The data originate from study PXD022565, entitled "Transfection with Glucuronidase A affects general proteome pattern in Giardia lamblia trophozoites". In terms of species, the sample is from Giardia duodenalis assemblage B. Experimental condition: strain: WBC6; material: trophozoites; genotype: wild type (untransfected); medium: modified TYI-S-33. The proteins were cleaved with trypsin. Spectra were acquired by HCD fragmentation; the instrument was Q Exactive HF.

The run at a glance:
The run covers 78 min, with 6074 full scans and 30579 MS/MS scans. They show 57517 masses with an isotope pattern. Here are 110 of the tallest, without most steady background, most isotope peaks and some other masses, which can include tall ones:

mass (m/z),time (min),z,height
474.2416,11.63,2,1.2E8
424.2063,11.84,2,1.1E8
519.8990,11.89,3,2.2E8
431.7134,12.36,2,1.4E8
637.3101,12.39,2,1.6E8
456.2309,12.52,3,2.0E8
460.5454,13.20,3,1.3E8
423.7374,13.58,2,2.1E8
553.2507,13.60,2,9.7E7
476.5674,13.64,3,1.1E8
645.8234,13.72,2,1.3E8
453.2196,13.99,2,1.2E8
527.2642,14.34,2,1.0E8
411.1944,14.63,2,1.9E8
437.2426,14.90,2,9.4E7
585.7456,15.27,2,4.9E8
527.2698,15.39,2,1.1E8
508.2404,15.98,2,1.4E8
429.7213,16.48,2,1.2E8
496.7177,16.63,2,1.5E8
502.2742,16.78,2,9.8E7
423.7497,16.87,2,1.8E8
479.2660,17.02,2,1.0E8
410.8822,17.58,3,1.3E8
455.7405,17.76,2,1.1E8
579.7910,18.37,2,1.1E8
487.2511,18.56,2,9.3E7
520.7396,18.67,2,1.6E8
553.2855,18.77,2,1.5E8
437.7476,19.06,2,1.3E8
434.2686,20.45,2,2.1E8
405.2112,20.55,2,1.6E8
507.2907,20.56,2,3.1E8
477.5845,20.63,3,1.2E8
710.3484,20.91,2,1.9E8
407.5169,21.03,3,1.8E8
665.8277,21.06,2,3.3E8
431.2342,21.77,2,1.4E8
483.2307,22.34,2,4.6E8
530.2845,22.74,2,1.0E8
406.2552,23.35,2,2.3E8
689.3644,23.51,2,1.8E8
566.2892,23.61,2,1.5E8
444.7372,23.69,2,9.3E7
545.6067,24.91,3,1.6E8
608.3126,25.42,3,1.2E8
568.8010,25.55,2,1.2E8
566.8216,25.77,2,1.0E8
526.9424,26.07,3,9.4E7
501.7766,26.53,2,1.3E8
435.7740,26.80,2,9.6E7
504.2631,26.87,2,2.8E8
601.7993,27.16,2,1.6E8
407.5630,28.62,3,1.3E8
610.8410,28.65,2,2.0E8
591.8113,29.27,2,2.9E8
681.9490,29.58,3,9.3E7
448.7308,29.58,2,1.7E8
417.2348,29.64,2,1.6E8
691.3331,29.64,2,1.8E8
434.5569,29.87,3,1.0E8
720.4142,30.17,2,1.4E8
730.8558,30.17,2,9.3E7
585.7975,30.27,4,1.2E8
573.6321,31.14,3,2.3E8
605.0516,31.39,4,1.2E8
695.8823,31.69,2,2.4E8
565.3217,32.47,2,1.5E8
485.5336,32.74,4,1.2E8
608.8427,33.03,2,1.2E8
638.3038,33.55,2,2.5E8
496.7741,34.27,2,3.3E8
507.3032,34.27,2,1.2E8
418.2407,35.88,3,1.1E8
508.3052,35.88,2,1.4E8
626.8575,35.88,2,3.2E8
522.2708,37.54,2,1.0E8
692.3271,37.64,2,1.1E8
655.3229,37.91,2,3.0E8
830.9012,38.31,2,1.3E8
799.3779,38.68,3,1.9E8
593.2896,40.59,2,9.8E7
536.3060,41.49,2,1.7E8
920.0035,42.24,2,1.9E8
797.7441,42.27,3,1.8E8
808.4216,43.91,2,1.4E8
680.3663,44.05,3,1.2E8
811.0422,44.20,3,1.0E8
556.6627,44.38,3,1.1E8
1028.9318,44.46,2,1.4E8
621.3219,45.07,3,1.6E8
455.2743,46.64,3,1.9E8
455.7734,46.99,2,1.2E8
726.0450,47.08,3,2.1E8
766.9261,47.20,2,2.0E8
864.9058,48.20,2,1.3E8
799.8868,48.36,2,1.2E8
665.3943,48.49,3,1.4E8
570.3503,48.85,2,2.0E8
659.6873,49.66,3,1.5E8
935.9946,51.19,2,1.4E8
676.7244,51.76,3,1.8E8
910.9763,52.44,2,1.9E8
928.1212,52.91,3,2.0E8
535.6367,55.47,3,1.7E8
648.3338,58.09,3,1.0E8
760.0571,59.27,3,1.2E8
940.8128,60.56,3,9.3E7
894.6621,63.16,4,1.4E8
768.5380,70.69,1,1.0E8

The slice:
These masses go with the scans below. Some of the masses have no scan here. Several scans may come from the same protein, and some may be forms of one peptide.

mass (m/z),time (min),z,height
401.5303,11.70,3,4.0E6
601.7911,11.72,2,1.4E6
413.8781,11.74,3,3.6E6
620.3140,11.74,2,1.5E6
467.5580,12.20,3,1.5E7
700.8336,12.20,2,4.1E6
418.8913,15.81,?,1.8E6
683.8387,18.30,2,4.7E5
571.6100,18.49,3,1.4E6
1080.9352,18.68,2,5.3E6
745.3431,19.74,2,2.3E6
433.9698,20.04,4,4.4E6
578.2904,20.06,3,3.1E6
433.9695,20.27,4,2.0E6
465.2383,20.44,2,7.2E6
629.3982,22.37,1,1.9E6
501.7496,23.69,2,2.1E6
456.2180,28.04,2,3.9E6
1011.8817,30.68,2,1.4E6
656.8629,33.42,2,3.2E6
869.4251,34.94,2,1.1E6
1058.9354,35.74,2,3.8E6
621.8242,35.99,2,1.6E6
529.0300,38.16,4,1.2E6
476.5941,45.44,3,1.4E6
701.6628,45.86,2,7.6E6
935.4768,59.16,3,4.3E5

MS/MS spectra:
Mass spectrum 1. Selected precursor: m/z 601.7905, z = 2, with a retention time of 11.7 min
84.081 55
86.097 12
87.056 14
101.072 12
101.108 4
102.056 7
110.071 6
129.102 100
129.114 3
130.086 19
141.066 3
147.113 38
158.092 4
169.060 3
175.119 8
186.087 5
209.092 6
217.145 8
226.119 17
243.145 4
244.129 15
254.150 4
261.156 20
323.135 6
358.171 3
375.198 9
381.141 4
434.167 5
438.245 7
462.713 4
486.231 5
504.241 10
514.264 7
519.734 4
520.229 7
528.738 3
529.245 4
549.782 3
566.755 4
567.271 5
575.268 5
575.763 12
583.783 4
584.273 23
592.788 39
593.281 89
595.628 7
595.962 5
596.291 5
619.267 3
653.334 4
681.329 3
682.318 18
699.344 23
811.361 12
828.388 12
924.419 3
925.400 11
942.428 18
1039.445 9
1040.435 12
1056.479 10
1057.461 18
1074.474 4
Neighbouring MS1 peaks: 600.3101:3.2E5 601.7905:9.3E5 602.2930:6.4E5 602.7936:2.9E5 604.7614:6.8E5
Best hit: QGIREDENNK, 0.99
Interpreted peaks: 147.113: y1; 261.156: y2; 375.198: y3; 504.241: y4; 619.267: y5; 186.087: b2; 699.344: b6; 828.388: b7; 942.428: b8; 1056.479: b9; 528.738: b9^2+; 129.102: y1-H2O; 130.086: y1-NH3; 243.145: y2-H2O; 244.129: y2-NH3; 358.171: y3-NH3; 486.231: y4-H2O; 529.245: y9-NH3^2+; 169.060: b2-NH3; 438.245: b4-NH3; 681.329: b6-H2O; 682.318: b6-NH3; 811.361: b7-NH3; 924.419: b8-H2O; 925.400: b8-NH3; 462.713: b8-H2O^2+; 1039.445: b9-NH3; 519.734: b9-H2O^2+; 520.229: b9-NH3^2+; 101.072: a1; 158.092: a2; 592.788: prec-H2O^2+; 593.281: prec-NH3^2+; 514.264: int(IRED); 84.081: Imm-K-NH3; 86.097: Imm-L/I; 87.056: Imm-N; 101.108: Imm-K; 102.056: Imm-E; 129.114: Imm-R

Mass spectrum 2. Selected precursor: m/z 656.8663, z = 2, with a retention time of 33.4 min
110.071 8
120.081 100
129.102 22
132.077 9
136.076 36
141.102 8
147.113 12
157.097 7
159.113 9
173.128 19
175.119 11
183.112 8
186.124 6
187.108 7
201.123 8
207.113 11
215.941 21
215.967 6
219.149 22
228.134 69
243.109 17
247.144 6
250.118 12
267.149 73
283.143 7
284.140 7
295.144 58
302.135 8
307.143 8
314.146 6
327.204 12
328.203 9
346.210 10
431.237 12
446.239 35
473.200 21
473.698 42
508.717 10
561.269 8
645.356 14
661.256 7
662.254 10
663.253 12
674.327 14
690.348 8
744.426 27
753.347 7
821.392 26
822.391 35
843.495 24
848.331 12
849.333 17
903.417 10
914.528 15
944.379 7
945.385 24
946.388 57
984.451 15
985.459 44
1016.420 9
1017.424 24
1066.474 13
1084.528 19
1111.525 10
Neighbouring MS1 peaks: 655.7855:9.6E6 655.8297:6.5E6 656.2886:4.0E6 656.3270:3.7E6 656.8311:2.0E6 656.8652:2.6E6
Best hit: GVNQAVVDAIQAK, 0.90
Interpreted peaks: 147.113: y1; 346.210: y3; 645.356: y6; 744.426: y7; 843.495: y8; 914.528: y9; 157.097: b2; 201.123: y2-NH3; 129.102: a2
Probably mixed in: INVYFNEAAGGR [z=2] - 175.119: y1; 228.134: b2; 327.204: b3; 431.237: y5; 674.327: y7; 821.392: y8; 984.451: y9

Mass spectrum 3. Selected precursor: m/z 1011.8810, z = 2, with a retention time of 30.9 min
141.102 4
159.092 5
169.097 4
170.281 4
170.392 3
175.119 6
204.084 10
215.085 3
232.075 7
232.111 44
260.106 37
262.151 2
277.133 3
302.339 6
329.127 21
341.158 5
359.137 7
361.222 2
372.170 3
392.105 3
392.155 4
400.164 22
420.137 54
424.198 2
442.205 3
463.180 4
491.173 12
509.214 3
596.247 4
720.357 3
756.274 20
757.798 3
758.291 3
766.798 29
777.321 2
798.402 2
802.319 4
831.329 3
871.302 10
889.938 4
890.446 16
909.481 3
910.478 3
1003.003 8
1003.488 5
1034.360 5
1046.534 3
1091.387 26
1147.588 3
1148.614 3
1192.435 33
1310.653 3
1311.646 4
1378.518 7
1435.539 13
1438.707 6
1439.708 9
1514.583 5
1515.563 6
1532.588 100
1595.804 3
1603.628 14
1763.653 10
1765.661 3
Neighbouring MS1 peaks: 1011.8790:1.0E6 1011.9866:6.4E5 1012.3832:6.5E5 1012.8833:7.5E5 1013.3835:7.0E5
Best hit: C(cam)VC(cam)APGWTGYDC(cam)SSC(cam)SR, 0.99
Interpreted peaks: 175.119: y1; 262.151: y2; 509.214: y4; 596.247: y5; 756.274: y6; 871.302: y7; 1034.360: y8; 1091.387: y9; 1192.435: y10; 1378.518: y11; 1435.539: y12; 1532.588: y13; 766.798: y13^2+; 1603.628: y14; 802.319: y14^2+; 1763.653: y15; 260.106: b2; 420.137: b3; 491.173: b4; 831.329: b7; 1514.583: y13-H2O; 1515.563: y13-NH3; 757.798: y13-H2O^2+; 758.291: y13-NH3^2+; 232.111: a2; 463.180: a4; 141.102: int(AP-CO); 169.097: int(AP); 232.075: int(C(cam)A); 329.127: int(C(cam)AP); 341.158: int(PGW); 442.205: int(PGWT); 159.092: Imm-W

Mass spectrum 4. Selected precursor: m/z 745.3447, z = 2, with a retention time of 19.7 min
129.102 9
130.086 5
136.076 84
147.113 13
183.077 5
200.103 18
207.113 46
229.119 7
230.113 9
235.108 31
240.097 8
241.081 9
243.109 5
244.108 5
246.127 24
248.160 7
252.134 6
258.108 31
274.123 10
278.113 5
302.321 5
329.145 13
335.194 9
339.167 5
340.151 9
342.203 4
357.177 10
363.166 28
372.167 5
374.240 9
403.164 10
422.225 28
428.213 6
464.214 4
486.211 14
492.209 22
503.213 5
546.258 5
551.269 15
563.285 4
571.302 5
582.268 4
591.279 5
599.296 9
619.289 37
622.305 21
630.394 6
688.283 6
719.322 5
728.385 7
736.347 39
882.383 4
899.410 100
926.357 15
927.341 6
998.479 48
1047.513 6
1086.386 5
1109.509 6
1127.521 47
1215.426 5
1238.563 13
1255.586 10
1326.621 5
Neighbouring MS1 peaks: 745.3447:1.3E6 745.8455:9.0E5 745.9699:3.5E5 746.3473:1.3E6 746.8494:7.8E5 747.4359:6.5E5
Best hit: YAQEVYNAESSTK, 0.99
Protein: Chaperone protein dnaJ (QR46_1968, A0A132NVG0)
Interpreted peaks: 147.113: y1; 248.160: y2; 335.194: y3; 422.225: y4; 551.269: y5; 622.305: y6; 736.347: y7; 899.410: y8; 998.479: y9; 1127.521: y10; 1255.586: y11; 1326.621: y12; 235.108: b2; 363.166: b3; 492.209: b4; 591.279: b5; 129.102: y1-H2O; 130.086: y1-NH3; 719.322: y7-NH3; 882.383: y8-NH3; 1109.509: y10-H2O; 1238.563: y11-NH3; 619.289: y11-H2O^2+; 207.113: a2; 464.214: a4; 563.285: a5; 200.103: int(AQ); 229.119: int(EV); 230.113: int(QE-CO); 240.097: int(QE-H2O); 258.108: int(QE); 278.113: int(YN); 329.145: int(AQE); 339.167: int(QEV-H2O); 357.177: int(QEV); 428.213: int(AQEV); 136.076: Imm-Y
Probably mixed in: C(cam)LEC(cam)PSGC(cam)SMC(cam)K [z=2] - 274.123: b2; 403.164: b3; 926.357: y8; 1086.386: y9; 1215.426: y10

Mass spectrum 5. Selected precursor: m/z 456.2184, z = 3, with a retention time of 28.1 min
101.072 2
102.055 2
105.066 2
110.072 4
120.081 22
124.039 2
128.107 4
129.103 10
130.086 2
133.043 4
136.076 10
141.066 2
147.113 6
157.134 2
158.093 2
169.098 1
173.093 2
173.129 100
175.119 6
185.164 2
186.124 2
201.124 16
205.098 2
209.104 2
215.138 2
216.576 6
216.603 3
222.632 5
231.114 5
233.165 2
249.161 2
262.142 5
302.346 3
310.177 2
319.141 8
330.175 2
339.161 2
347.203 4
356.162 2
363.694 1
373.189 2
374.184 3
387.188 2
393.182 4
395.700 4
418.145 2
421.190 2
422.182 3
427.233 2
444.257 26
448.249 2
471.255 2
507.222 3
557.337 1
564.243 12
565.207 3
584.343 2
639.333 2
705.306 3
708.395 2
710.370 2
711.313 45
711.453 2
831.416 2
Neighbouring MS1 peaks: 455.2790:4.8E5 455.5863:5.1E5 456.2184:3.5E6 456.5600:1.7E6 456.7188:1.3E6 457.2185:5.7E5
Best hit: unidentified

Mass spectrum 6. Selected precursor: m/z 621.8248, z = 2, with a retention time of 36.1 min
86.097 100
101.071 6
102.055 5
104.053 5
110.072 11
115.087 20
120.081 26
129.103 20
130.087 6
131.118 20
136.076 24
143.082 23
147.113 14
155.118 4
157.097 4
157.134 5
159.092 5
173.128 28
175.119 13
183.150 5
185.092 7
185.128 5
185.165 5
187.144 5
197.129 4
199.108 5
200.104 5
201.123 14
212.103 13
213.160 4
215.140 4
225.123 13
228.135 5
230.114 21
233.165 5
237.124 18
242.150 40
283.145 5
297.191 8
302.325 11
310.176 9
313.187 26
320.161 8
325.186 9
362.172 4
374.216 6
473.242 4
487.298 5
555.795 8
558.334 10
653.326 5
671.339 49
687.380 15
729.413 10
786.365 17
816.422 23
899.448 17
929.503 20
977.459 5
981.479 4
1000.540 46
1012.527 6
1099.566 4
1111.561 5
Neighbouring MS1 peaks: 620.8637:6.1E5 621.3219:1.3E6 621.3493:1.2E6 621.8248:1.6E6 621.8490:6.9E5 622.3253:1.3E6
Best hit: AASLLDPTYYK via the M+1 peak, 0.99
Protein: Chaperone protein dnaJ (QR46_1968, A0A132NVG0)
Interpreted peaks: 147.113: y1; 310.176: y2; 473.242: y3; 671.339: y5; 786.365: y6; 899.448: y7; 1012.527: y8; 1099.566: y9; 143.082: b2; 230.114: b3; 129.103: y1-H2O; 130.087: y1-NH3; 653.326: y5-H2O; 212.103: b3-H2O; 325.186: b4-H2O; 115.087: a2; 362.172: int(PTY); 86.097: Imm-L/I; 136.076: Imm-Y

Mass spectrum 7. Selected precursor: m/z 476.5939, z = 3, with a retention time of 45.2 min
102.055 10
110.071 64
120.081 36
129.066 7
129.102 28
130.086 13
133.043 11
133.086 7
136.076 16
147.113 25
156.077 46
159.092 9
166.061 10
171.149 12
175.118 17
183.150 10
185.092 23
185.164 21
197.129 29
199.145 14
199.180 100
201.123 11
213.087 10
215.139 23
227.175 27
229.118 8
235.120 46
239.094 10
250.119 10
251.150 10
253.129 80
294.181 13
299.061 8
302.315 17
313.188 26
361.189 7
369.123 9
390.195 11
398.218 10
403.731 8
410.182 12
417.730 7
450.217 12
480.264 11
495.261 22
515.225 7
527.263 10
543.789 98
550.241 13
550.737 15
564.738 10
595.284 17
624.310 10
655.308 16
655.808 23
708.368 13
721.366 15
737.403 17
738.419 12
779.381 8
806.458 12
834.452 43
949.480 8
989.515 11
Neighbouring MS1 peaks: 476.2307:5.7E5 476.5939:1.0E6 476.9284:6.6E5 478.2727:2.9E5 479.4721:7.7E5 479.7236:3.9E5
Best hit: LLDPPLHEFLPH, 0.99
Interpreted peaks: 156.077: y1; 253.129: y2; 779.381: y6; 390.195: y6^2+; 989.515: y8; 495.261: y8^2+; 543.789: y9^2+; 227.175: b2; 235.120: y2-H2O; 624.310: y5-H2O; 199.180: a2; 185.092: int(DP-CO); 201.123: int(LD-CO); 213.087: int(DP); 229.118: int(LD); 251.150: int(LH); 527.263: int(LHEF); 721.366: int(PPLHEF); 102.055: Imm-E; 110.071: Imm-H; 120.081: Imm-F

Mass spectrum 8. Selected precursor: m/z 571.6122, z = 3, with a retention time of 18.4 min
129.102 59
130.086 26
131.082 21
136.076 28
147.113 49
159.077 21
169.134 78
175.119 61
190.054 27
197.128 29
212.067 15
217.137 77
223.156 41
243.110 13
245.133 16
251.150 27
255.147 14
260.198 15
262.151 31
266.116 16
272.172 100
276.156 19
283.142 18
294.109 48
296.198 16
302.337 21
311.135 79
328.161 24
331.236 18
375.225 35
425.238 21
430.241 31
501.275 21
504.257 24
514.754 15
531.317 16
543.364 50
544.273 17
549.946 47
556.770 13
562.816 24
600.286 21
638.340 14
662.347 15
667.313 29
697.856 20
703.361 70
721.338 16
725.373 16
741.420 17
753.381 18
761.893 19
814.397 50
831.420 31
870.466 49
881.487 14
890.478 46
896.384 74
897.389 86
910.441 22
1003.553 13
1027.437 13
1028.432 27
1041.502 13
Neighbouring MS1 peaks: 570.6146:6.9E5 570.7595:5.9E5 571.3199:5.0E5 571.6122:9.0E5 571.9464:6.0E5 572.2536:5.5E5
Best hit: SAINQSAMNASHAPASR, 0.90
Interpreted peaks: 175.119: y1; 262.151: y2; 430.241: y4; 501.275: y5; 638.340: y6; 725.373: y7; 910.441: y9; 1041.502: y10; 556.770: y11^2+; 600.286: y12^2+; 721.338: y14^2+; 159.077: b2; 131.082: a2

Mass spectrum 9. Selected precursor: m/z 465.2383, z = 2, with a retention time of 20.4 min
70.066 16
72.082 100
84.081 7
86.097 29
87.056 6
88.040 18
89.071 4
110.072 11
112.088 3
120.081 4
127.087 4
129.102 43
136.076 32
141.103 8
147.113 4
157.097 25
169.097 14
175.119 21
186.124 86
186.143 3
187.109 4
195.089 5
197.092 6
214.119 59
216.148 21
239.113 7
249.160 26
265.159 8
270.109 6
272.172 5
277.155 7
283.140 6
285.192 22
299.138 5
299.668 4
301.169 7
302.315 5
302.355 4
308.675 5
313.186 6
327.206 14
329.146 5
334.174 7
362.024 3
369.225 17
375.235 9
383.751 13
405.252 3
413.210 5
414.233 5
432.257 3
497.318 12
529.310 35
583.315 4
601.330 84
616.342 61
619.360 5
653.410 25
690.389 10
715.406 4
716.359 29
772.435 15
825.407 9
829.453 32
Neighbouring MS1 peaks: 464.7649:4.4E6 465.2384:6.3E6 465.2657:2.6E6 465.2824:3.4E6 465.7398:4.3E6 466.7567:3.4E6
Best hit: NVDPESLR, 0.98
Interpreted peaks: 175.119: y1; 375.235: y3; 601.330: y5; 301.169: y5^2+; 716.359: y6; 214.119: b2; 329.146: b3; 583.315: y5-H2O; 197.092: b2-NH3; 87.056: a1; 186.124: a2; 70.066: Imm-P; 72.082: Imm-V; 86.097: Imm-L/I; 88.040: Imm-D; 112.088: Imm-R-NH3
Probably mixed in: VGGVSPSGLR [z=2] - 157.097: b2; 313.186: b4; 432.257: y4; 529.310: y5; 616.342: y6; 715.406: y7; 772.435: y8; 829.453: y9

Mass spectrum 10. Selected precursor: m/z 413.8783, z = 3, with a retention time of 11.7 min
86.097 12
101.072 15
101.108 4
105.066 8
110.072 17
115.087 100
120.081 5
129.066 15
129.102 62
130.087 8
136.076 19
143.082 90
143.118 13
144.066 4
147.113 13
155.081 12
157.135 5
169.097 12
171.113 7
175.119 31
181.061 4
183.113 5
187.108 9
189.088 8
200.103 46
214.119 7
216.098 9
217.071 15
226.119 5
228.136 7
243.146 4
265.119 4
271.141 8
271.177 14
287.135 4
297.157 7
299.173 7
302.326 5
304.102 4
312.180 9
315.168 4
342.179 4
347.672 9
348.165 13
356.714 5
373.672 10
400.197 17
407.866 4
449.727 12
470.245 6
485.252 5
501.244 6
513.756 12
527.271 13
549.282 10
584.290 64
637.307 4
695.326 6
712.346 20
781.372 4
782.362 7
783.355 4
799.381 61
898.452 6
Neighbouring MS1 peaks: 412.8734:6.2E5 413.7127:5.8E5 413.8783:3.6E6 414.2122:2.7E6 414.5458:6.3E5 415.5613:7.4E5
Best hit: AAAGAVSQGGSAHR, 0.99
Interpreted peaks: 175.119: y1; 312.180: y2; 470.245: y4; 527.271: y5; 584.290: y6; 712.346: y7; 799.381: y8; 400.197: y8^2+; 898.452: y9; 449.727: y9^2+; 485.252: y10^2+; 513.756: y11^2+; 549.282: y12^2+; 143.082: b2; 214.119: b3; 271.141: b4; 342.179: b5; 695.326: y7-NH3; 347.672: y7-H2O^2+; 348.165: y7-NH3^2+; 781.372: y8-H2O; 782.362: y8-NH3; 115.087: a2; 243.146: a4; 129.066: int(AG); 143.118: int(AV-CO); 169.097: int(VS-H2O); 171.113: int(AV); 187.108: int(VS); 200.103: int(AAG); 216.098: int(SQ); 228.136: int(GAV); 297.157: int(VSQ-H2O); 299.173: int(AGAV); 315.168: int(VSQ); 101.072: Imm-Q; 110.072: Imm-H

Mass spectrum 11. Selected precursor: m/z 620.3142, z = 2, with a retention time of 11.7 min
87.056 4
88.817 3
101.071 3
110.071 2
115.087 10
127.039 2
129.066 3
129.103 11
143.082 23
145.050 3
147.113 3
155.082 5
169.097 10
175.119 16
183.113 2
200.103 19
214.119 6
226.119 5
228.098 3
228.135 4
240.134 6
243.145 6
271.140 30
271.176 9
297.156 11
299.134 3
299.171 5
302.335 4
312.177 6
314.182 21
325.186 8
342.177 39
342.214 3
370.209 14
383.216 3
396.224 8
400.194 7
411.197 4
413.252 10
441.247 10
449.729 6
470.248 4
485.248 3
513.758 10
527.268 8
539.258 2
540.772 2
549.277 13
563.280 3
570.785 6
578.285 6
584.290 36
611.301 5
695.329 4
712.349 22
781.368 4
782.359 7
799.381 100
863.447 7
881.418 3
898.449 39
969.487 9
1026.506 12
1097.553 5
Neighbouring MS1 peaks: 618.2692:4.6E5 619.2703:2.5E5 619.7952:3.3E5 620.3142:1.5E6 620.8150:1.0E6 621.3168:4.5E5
The same neutral mass as scan 10, in a different charge state and at about the same time. Recurring here: that scan's y7, y8, y8^2+, y9, y9^2+, y10^2+, y11^2+ and y12^2+.
Best hit: AAAGAVSQGGSAHR, 0.99
Interpreted peaks: 175.119: y1; 312.177: y2; 383.216: y3; 470.248: y4; 527.268: y5; 584.290: y6; 712.349: y7; 799.381: y8; 400.194: y8^2+; 898.449: y9; 449.729: y9^2+; 969.487: y10; 485.248: y10^2+; 1026.506: y11; 513.758: y11^2+; 1097.553: y12; 549.277: y12^2+; 143.082: b2; 214.119: b3; 271.140: b4; 342.177: b5; 441.247: b6; 695.329: y7-NH3; 781.368: y8-H2O; 782.359: y8-NH3; 881.418: y9-NH3; 115.087: a2; 243.145: a4; 314.182: a5; 413.252: a6; 129.066: int(AG); 200.103: int(AAG); 228.135: int(GAV); 299.171: int(AGAV); 101.071: Imm-Q; 110.071: Imm-H

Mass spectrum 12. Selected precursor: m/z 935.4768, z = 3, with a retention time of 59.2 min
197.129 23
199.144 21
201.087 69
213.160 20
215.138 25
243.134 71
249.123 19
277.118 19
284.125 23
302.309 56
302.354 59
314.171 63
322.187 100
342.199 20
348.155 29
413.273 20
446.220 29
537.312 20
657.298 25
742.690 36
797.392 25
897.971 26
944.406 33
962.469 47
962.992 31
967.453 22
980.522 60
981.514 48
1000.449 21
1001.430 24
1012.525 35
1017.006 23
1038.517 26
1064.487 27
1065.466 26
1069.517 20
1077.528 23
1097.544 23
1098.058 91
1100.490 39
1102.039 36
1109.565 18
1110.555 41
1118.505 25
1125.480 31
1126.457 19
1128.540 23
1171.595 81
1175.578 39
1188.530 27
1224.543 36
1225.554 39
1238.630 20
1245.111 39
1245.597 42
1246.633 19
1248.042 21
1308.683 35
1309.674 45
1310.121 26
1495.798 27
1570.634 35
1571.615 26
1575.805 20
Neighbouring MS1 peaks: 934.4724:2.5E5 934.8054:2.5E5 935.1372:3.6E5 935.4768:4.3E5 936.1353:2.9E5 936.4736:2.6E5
Best hit: IAEFFGDVEGIESVAKEPLIYGDFR via the M+3 peak, 0.90
Interpreted peaks: 322.187: y2; 657.298: y5; 980.522: y8; 1109.565: y9; 1308.683: y11; 1097.544: y20^2+; 314.171: b3

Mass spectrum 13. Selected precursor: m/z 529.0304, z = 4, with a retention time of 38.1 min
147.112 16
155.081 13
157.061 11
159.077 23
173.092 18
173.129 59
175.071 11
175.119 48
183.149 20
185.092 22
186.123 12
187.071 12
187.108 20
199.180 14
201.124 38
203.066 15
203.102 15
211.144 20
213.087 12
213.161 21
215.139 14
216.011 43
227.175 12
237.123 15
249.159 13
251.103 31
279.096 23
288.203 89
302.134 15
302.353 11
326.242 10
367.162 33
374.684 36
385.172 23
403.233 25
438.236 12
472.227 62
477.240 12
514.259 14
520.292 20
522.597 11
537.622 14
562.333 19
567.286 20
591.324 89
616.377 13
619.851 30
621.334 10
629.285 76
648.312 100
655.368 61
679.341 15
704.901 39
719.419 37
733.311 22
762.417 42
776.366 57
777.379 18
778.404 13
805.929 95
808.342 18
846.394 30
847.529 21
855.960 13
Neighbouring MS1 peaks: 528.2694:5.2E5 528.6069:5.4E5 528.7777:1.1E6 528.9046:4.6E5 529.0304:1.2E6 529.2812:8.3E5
Best hit: ETATVSDVADYLKKPGVYR via the M+1 peak, 0.99
Interpreted peaks: 175.119: y1; 591.324: y5; 719.419: y6; 562.333: y9^2+; 619.851: y10^2+; 655.368: y11^2+; 704.901: y12^2+; 762.417: y13^2+; 805.929: y14^2+; 537.622: y14^3+; 302.134: b3; 213.087: b2-H2O; 385.172: b4-H2O; 203.102: a2

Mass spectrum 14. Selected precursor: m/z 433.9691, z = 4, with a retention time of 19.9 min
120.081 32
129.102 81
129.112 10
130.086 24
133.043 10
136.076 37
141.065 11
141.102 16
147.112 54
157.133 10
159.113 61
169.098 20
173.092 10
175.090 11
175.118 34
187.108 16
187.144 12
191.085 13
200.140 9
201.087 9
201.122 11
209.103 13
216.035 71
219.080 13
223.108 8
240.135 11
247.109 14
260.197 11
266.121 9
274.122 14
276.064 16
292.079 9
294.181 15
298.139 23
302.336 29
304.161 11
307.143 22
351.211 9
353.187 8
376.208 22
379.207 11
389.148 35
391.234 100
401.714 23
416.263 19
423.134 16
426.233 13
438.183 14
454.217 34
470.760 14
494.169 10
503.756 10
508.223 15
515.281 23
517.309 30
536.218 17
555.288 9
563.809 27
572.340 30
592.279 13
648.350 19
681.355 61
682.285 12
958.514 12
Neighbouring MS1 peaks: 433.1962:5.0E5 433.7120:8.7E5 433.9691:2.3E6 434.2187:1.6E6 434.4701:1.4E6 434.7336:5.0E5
Best hit: IC(cam)DFAPAEEKPEAKK, 0.99
Interpreted peaks: 147.112: y1; 572.340: y5; 958.514: y8; 515.281: y9^2+; 563.809: y10^2+; 376.208: y10^3+; 274.122: b2; 389.148: b3; 536.218: b4; 129.102: y1-H2O; 130.086: y1-NH3; 470.760: y8-H2O^2+; 508.223: a4; 240.135: int(APA); 298.139: int(PAE); 423.134: int(C(cam)DF); 426.233: int(KPEA); 494.169: int(C(cam)DFA); 120.081: Imm-F; 133.043: Imm-C(cam)

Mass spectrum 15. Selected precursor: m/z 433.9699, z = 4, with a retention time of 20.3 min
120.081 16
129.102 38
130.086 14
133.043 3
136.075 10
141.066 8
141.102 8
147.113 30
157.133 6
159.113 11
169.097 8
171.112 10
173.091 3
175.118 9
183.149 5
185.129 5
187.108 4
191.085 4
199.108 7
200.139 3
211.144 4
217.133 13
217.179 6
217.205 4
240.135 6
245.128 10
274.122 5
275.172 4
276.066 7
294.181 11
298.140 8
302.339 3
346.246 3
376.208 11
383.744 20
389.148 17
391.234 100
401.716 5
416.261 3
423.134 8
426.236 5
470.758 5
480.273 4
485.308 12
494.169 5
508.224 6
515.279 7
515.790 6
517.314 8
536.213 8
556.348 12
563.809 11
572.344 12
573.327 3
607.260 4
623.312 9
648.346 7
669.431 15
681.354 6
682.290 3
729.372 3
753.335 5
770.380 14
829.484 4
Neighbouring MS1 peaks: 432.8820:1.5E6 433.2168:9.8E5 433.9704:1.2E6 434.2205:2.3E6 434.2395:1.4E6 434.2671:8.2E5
The same precursor as scan 14 and at about the same time. The peaks in common include scan 14's b2, b3, b4, y1, y5, y9^2+, y10^2+ and y10^3+.
Best hit: IC(cam)DFAPAEEKPEAKK, 0.99
Interpreted peaks: 147.113: y1; 346.246: y3; 572.344: y5; 829.484: y7; 515.279: y9^2+; 563.809: y10^2+; 376.208: y10^3+; 274.122: b2; 389.148: b3; 536.213: b4; 607.260: b5; 129.102: y1-H2O; 130.086: y1-NH3; 470.758: y8-H2O^2+; 508.224: a4; 240.135: int(APA); 298.140: int(PAE); 423.134: int(C(cam)DF); 426.236: int(KPEA); 494.169: int(C(cam)DFA); 120.081: Imm-F; 133.043: Imm-C(cam)

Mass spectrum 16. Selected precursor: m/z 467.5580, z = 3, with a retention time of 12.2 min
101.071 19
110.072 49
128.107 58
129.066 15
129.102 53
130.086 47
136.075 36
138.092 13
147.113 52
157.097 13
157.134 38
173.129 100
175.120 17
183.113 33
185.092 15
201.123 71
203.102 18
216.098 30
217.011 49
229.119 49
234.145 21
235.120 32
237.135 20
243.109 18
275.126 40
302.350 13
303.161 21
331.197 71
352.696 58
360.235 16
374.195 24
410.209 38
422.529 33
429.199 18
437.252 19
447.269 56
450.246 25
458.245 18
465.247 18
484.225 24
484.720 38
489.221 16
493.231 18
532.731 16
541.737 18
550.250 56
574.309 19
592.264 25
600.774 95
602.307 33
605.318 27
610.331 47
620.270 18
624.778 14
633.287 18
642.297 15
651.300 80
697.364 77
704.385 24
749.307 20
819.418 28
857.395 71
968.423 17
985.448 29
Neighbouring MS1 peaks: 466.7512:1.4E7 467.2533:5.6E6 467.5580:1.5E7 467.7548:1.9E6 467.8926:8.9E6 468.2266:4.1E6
Best hit: VTTNQC(cam)SYSGRK, 0.99
Interpreted peaks: 147.113: y1; 360.235: y3; 447.269: y4; 610.331: y5; 697.364: y6; 857.395: y7; 429.199: y7^2+; 985.448: y8; 493.231: y8^2+; 550.250: y9^2+; 600.774: y10^2+; 651.300: y11^2+; 201.123: b2; 129.102: y1-H2O; 130.086: y1-NH3; 968.423: y8-NH3; 484.225: y8-H2O^2+; 484.720: y8-NH3^2+; 541.737: y9-NH3^2+; 592.264: y10-NH3^2+; 642.297: y11-H2O^2+; 183.113: b2-H2O; 173.129: a2; 185.092: int(TT-H2O); 203.102: int(TT); 216.098: int(TN); 243.109: int(NQ); 101.071: Imm-Q; 136.075: Imm-Y

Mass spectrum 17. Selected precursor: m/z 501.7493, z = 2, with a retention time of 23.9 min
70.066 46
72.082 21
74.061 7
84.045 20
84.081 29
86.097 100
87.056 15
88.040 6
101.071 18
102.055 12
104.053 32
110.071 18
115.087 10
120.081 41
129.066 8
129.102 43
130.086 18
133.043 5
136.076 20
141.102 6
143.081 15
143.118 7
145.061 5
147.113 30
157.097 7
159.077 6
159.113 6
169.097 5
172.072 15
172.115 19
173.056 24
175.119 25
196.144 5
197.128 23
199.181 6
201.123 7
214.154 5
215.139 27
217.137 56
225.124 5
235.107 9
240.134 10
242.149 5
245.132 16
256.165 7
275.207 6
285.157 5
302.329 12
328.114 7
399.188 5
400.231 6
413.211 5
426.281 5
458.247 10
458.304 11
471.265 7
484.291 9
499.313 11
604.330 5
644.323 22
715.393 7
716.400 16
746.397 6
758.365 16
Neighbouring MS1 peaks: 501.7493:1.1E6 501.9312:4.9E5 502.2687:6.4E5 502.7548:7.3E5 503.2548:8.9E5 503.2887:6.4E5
Best hit: MLNPDDVAK, 0.90
Interpreted peaks: 147.113: y1; 644.323: y6; 758.365: y7; 245.132: b2; 129.102: y1-H2O; 130.086: y1-NH3; 201.123: y2-NH3; 217.137: a2; 328.114: int(PDD); 70.066: Imm-P; 72.082: Imm-V; 84.081: Imm-K-NH3; 86.097: Imm-L/I; 87.056: Imm-N; 88.040: Imm-D; 104.053: Imm-M

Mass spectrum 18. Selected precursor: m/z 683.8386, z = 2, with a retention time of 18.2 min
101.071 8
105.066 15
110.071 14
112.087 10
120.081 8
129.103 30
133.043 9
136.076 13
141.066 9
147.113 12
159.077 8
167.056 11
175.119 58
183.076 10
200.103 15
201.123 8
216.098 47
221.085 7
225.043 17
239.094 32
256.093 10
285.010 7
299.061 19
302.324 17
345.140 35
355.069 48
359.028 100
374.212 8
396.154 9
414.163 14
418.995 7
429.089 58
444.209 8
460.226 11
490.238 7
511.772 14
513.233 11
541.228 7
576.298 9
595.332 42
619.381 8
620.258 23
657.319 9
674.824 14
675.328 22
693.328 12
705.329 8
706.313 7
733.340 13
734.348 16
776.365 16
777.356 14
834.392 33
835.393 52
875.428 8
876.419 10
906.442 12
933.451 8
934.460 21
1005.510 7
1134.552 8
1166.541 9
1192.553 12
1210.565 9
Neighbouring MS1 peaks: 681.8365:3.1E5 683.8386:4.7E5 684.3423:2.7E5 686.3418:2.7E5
Best hit: SQEVNVDTYRR, 0.99
Interpreted peaks: 175.119: y1; 595.332: y4; 511.772: y8^2+; 576.298: y9^2+; 216.098: b2; 345.140: b3; 444.209: b4; 657.319: b6; 1192.553: b10; 693.328: y5-NH3; 906.442: y7-NH3; 1005.510: y8-NH3; 1134.552: y9-NH3; 541.228: b5-NH3; 675.328: prec-NH3^2+; 101.071: Imm-Q; 112.087: Imm-R-NH3; 136.076: Imm-Y

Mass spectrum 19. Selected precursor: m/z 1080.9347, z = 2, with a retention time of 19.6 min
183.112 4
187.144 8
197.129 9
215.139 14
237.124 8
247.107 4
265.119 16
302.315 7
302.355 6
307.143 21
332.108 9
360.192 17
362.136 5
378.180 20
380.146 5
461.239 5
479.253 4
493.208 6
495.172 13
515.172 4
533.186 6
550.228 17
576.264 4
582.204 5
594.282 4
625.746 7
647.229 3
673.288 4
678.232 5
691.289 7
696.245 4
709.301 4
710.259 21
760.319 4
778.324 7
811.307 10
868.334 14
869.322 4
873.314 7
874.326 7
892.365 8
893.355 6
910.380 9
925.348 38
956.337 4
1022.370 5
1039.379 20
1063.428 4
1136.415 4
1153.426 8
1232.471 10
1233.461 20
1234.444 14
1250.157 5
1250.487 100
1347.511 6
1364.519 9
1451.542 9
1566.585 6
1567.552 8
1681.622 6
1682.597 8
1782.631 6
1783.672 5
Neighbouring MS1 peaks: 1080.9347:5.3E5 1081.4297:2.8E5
Best hit: no confident match
Some peaks fit a peptide that may have been co-isolated: LTYTDDSNPNNGGTC(cam)GDAC(cam)K [z=2] - 215.139: b2; 307.143: y2; 378.180: y3; 479.253: b4; 493.208: y4; 550.228: y5; 709.301: b6; 710.259: y6; 811.307: y7; 868.334: y8; 910.380: b8; 925.348: y9; 1250.487: y12; 1566.585: y15; 1681.622: y16

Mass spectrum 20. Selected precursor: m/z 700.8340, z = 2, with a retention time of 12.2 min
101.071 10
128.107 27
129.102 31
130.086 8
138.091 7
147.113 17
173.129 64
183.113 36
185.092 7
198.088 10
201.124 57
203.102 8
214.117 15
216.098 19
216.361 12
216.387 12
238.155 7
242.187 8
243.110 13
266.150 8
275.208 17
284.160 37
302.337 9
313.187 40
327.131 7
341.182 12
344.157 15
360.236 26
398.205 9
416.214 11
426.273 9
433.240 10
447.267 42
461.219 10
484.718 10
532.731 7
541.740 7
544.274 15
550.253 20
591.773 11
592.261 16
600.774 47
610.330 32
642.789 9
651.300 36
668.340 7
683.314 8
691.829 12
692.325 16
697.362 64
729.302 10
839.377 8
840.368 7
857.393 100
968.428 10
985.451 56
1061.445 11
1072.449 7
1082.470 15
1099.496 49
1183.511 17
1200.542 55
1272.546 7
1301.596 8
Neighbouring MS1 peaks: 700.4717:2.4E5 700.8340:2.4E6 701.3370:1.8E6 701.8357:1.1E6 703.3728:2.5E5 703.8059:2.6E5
The same neutral mass as scan 16, in a different charge state and at about the same time. Shared peaks include scan 16's y4, y5, y6, y7, y8, y9^2+, y10^2+ and y11^2+.
Best hit: VTTNQC(cam)SYSGRK, 0.99
Interpreted peaks: 147.113: y1; 360.236: y3; 447.267: y4; 610.330: y5; 697.362: y6; 857.393: y7; 985.451: y8; 1099.496: y9; 550.253: y9^2+; 1200.542: y10; 600.774: y10^2+; 1301.596: y11; 651.300: y11^2+; 201.124: b2; 416.214: b4; 544.274: b5; 129.102: y1-H2O; 130.086: y1-NH3; 839.377: y7-H2O; 840.368: y7-NH3; 968.428: y8-NH3; 484.718: y8-NH3^2+; 1082.470: y9-NH3; 541.740: y9-NH3^2+; 1183.511: y10-NH3; 591.773: y10-H2O^2+; 592.261: y10-NH3^2+; 642.789: y11-NH3^2+; 183.113: b2-H2O; 284.160: b3-H2O; 398.205: b4-H2O; 173.129: a2; 691.829: prec-H2O^2+; 692.325: prec-NH3^2+; 185.092: int(TT-H2O); 198.088: int(TN-H2O); 203.102: int(TT); 216.098: int(TN); 243.110: int(NQ); 344.157: int(TNQ); 101.071: Imm-Q

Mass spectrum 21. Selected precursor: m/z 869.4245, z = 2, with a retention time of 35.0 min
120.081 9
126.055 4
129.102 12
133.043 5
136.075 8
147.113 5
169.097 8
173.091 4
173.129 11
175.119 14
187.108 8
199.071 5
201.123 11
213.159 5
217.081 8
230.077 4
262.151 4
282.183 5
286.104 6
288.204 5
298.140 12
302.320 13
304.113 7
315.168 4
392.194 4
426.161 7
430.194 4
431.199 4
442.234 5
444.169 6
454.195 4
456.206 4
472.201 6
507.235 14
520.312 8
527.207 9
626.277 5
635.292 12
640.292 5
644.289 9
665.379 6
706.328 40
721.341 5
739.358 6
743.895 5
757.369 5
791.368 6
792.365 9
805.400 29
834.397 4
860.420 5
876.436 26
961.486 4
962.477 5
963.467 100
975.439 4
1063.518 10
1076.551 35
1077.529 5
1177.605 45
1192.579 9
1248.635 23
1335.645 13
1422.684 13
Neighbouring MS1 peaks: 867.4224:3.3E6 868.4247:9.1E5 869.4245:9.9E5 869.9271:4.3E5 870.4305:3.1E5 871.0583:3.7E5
Best hit: VSESSATISAVAQNMSR, 0.99
Interpreted peaks: 175.119: y1; 262.151: y2; 507.235: y4; 635.292: y5; 706.328: y6; 805.400: y7; 876.436: y8; 963.467: y9; 1076.551: y10; 1177.605: y11; 1248.635: y12; 187.108: b2; 169.097: b2-H2O; 298.140: b3-H2O; 472.201: b5-H2O; 644.289: b7-H2O; 757.369: b8-H2O; 860.420: prec-H2O^2+; 173.091: int(AT); 173.129: int(IS-CO); 199.071: int(SE-H2O); 201.123: int(IS); 217.081: int(SE); 286.104: int(SES-H2O); 304.113: int(SES)

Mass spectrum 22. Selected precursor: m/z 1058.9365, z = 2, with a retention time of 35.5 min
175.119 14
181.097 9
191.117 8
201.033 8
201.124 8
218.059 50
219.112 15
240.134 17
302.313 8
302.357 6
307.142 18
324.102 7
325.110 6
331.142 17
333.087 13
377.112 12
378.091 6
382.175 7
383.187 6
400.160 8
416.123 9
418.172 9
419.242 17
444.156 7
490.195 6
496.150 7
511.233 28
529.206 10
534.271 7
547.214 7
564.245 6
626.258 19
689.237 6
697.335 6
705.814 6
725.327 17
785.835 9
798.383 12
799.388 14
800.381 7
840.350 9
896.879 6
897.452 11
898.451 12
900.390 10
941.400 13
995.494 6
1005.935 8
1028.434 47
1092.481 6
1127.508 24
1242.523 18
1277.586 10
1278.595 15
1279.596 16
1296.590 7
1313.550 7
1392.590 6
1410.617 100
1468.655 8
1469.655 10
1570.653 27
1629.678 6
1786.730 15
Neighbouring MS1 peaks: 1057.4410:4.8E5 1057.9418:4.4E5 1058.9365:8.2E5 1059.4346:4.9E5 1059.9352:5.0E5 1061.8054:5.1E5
Best hit: GC(cam)ISEC(cam)PADVSTDVDGFC(cam)K, 0.99
Interpreted peaks: 307.142: y2; 511.233: y4; 626.258: y5; 725.327: y6; 840.350: y7; 941.400: y8; 1028.434: y9; 1127.508: y10; 564.245: y10^2+; 1242.523: y11; 1313.550: y12; 1410.617: y13; 705.814: y13^2+; 1570.653: y14; 785.835: y14^2+; 1786.730: y16; 218.059: b2; 331.142: b3; 418.172: b4; 547.214: b5; 1392.590: y13-H2O; 400.160: b4-H2O; 529.206: b5-H2O; 689.237: b6-H2O; 201.124: int(IS); 377.112: int(SEC(cam)); 444.156: int(C(cam)PAD); 490.195: int(C(cam)ISE)

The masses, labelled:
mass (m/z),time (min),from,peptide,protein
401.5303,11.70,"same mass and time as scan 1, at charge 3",QGIREDENNK,-
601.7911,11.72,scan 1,QGIREDENNK,-
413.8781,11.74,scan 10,AAAGAVSQGGSAHR,-
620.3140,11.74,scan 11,AAAGAVSQGGSAHR,-
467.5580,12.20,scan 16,VTTNQC(cam)SYSGRK,-
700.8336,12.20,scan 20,VTTNQC(cam)SYSGRK,-
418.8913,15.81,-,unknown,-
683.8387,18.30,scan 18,SQEVNVDTYRR,-
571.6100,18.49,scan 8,SAINQSAMNASHAPASR,-
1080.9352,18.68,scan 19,unknown,-
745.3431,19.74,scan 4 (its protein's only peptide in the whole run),YAQEVYNAESSTK,Chaperone protein dnaJ (A0A132NVG0) (rests on one peptide)
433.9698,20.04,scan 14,IC(cam)DFAPAEEKPEAKK,-
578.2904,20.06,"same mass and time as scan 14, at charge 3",IC(cam)DFAPAEEKPEAKK,-
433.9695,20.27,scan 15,IC(cam)DFAPAEEKPEAKK,-
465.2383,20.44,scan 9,NVDPESLR,-
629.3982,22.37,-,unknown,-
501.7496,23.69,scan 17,MLNPDDVAK,-
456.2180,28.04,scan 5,unknown,-
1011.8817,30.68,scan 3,C(cam)VC(cam)APGWTGYDC(cam)SSC(cam)SR,-
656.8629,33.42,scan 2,GVNQAVVDAIQAK,-
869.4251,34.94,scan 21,VSESSATISAVAQNMSR,-
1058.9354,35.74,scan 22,GC(cam)ISEC(cam)PADVSTDVDGFC(cam)K,-
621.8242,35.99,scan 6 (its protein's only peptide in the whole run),AASLLDPTYYK via the M+1 peak,Chaperone protein dnaJ (A0A132NVG0) (rests on one peptide)
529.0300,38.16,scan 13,ETATVSDVADYLKKPGVYR via the M+1 peak,-
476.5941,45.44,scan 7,LLDPPLHEFLPH,-
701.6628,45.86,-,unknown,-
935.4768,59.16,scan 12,IAEFFGDVEGIESVAKEPLIYGDFR via the M+3 peak,-

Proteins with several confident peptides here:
- Scans 4 and 6: 2 peptides of Chaperone protein dnaJ (QR46_1968, A0A132NVG0). These scans cover residues 106-118 and 422-432 of its 632 residues.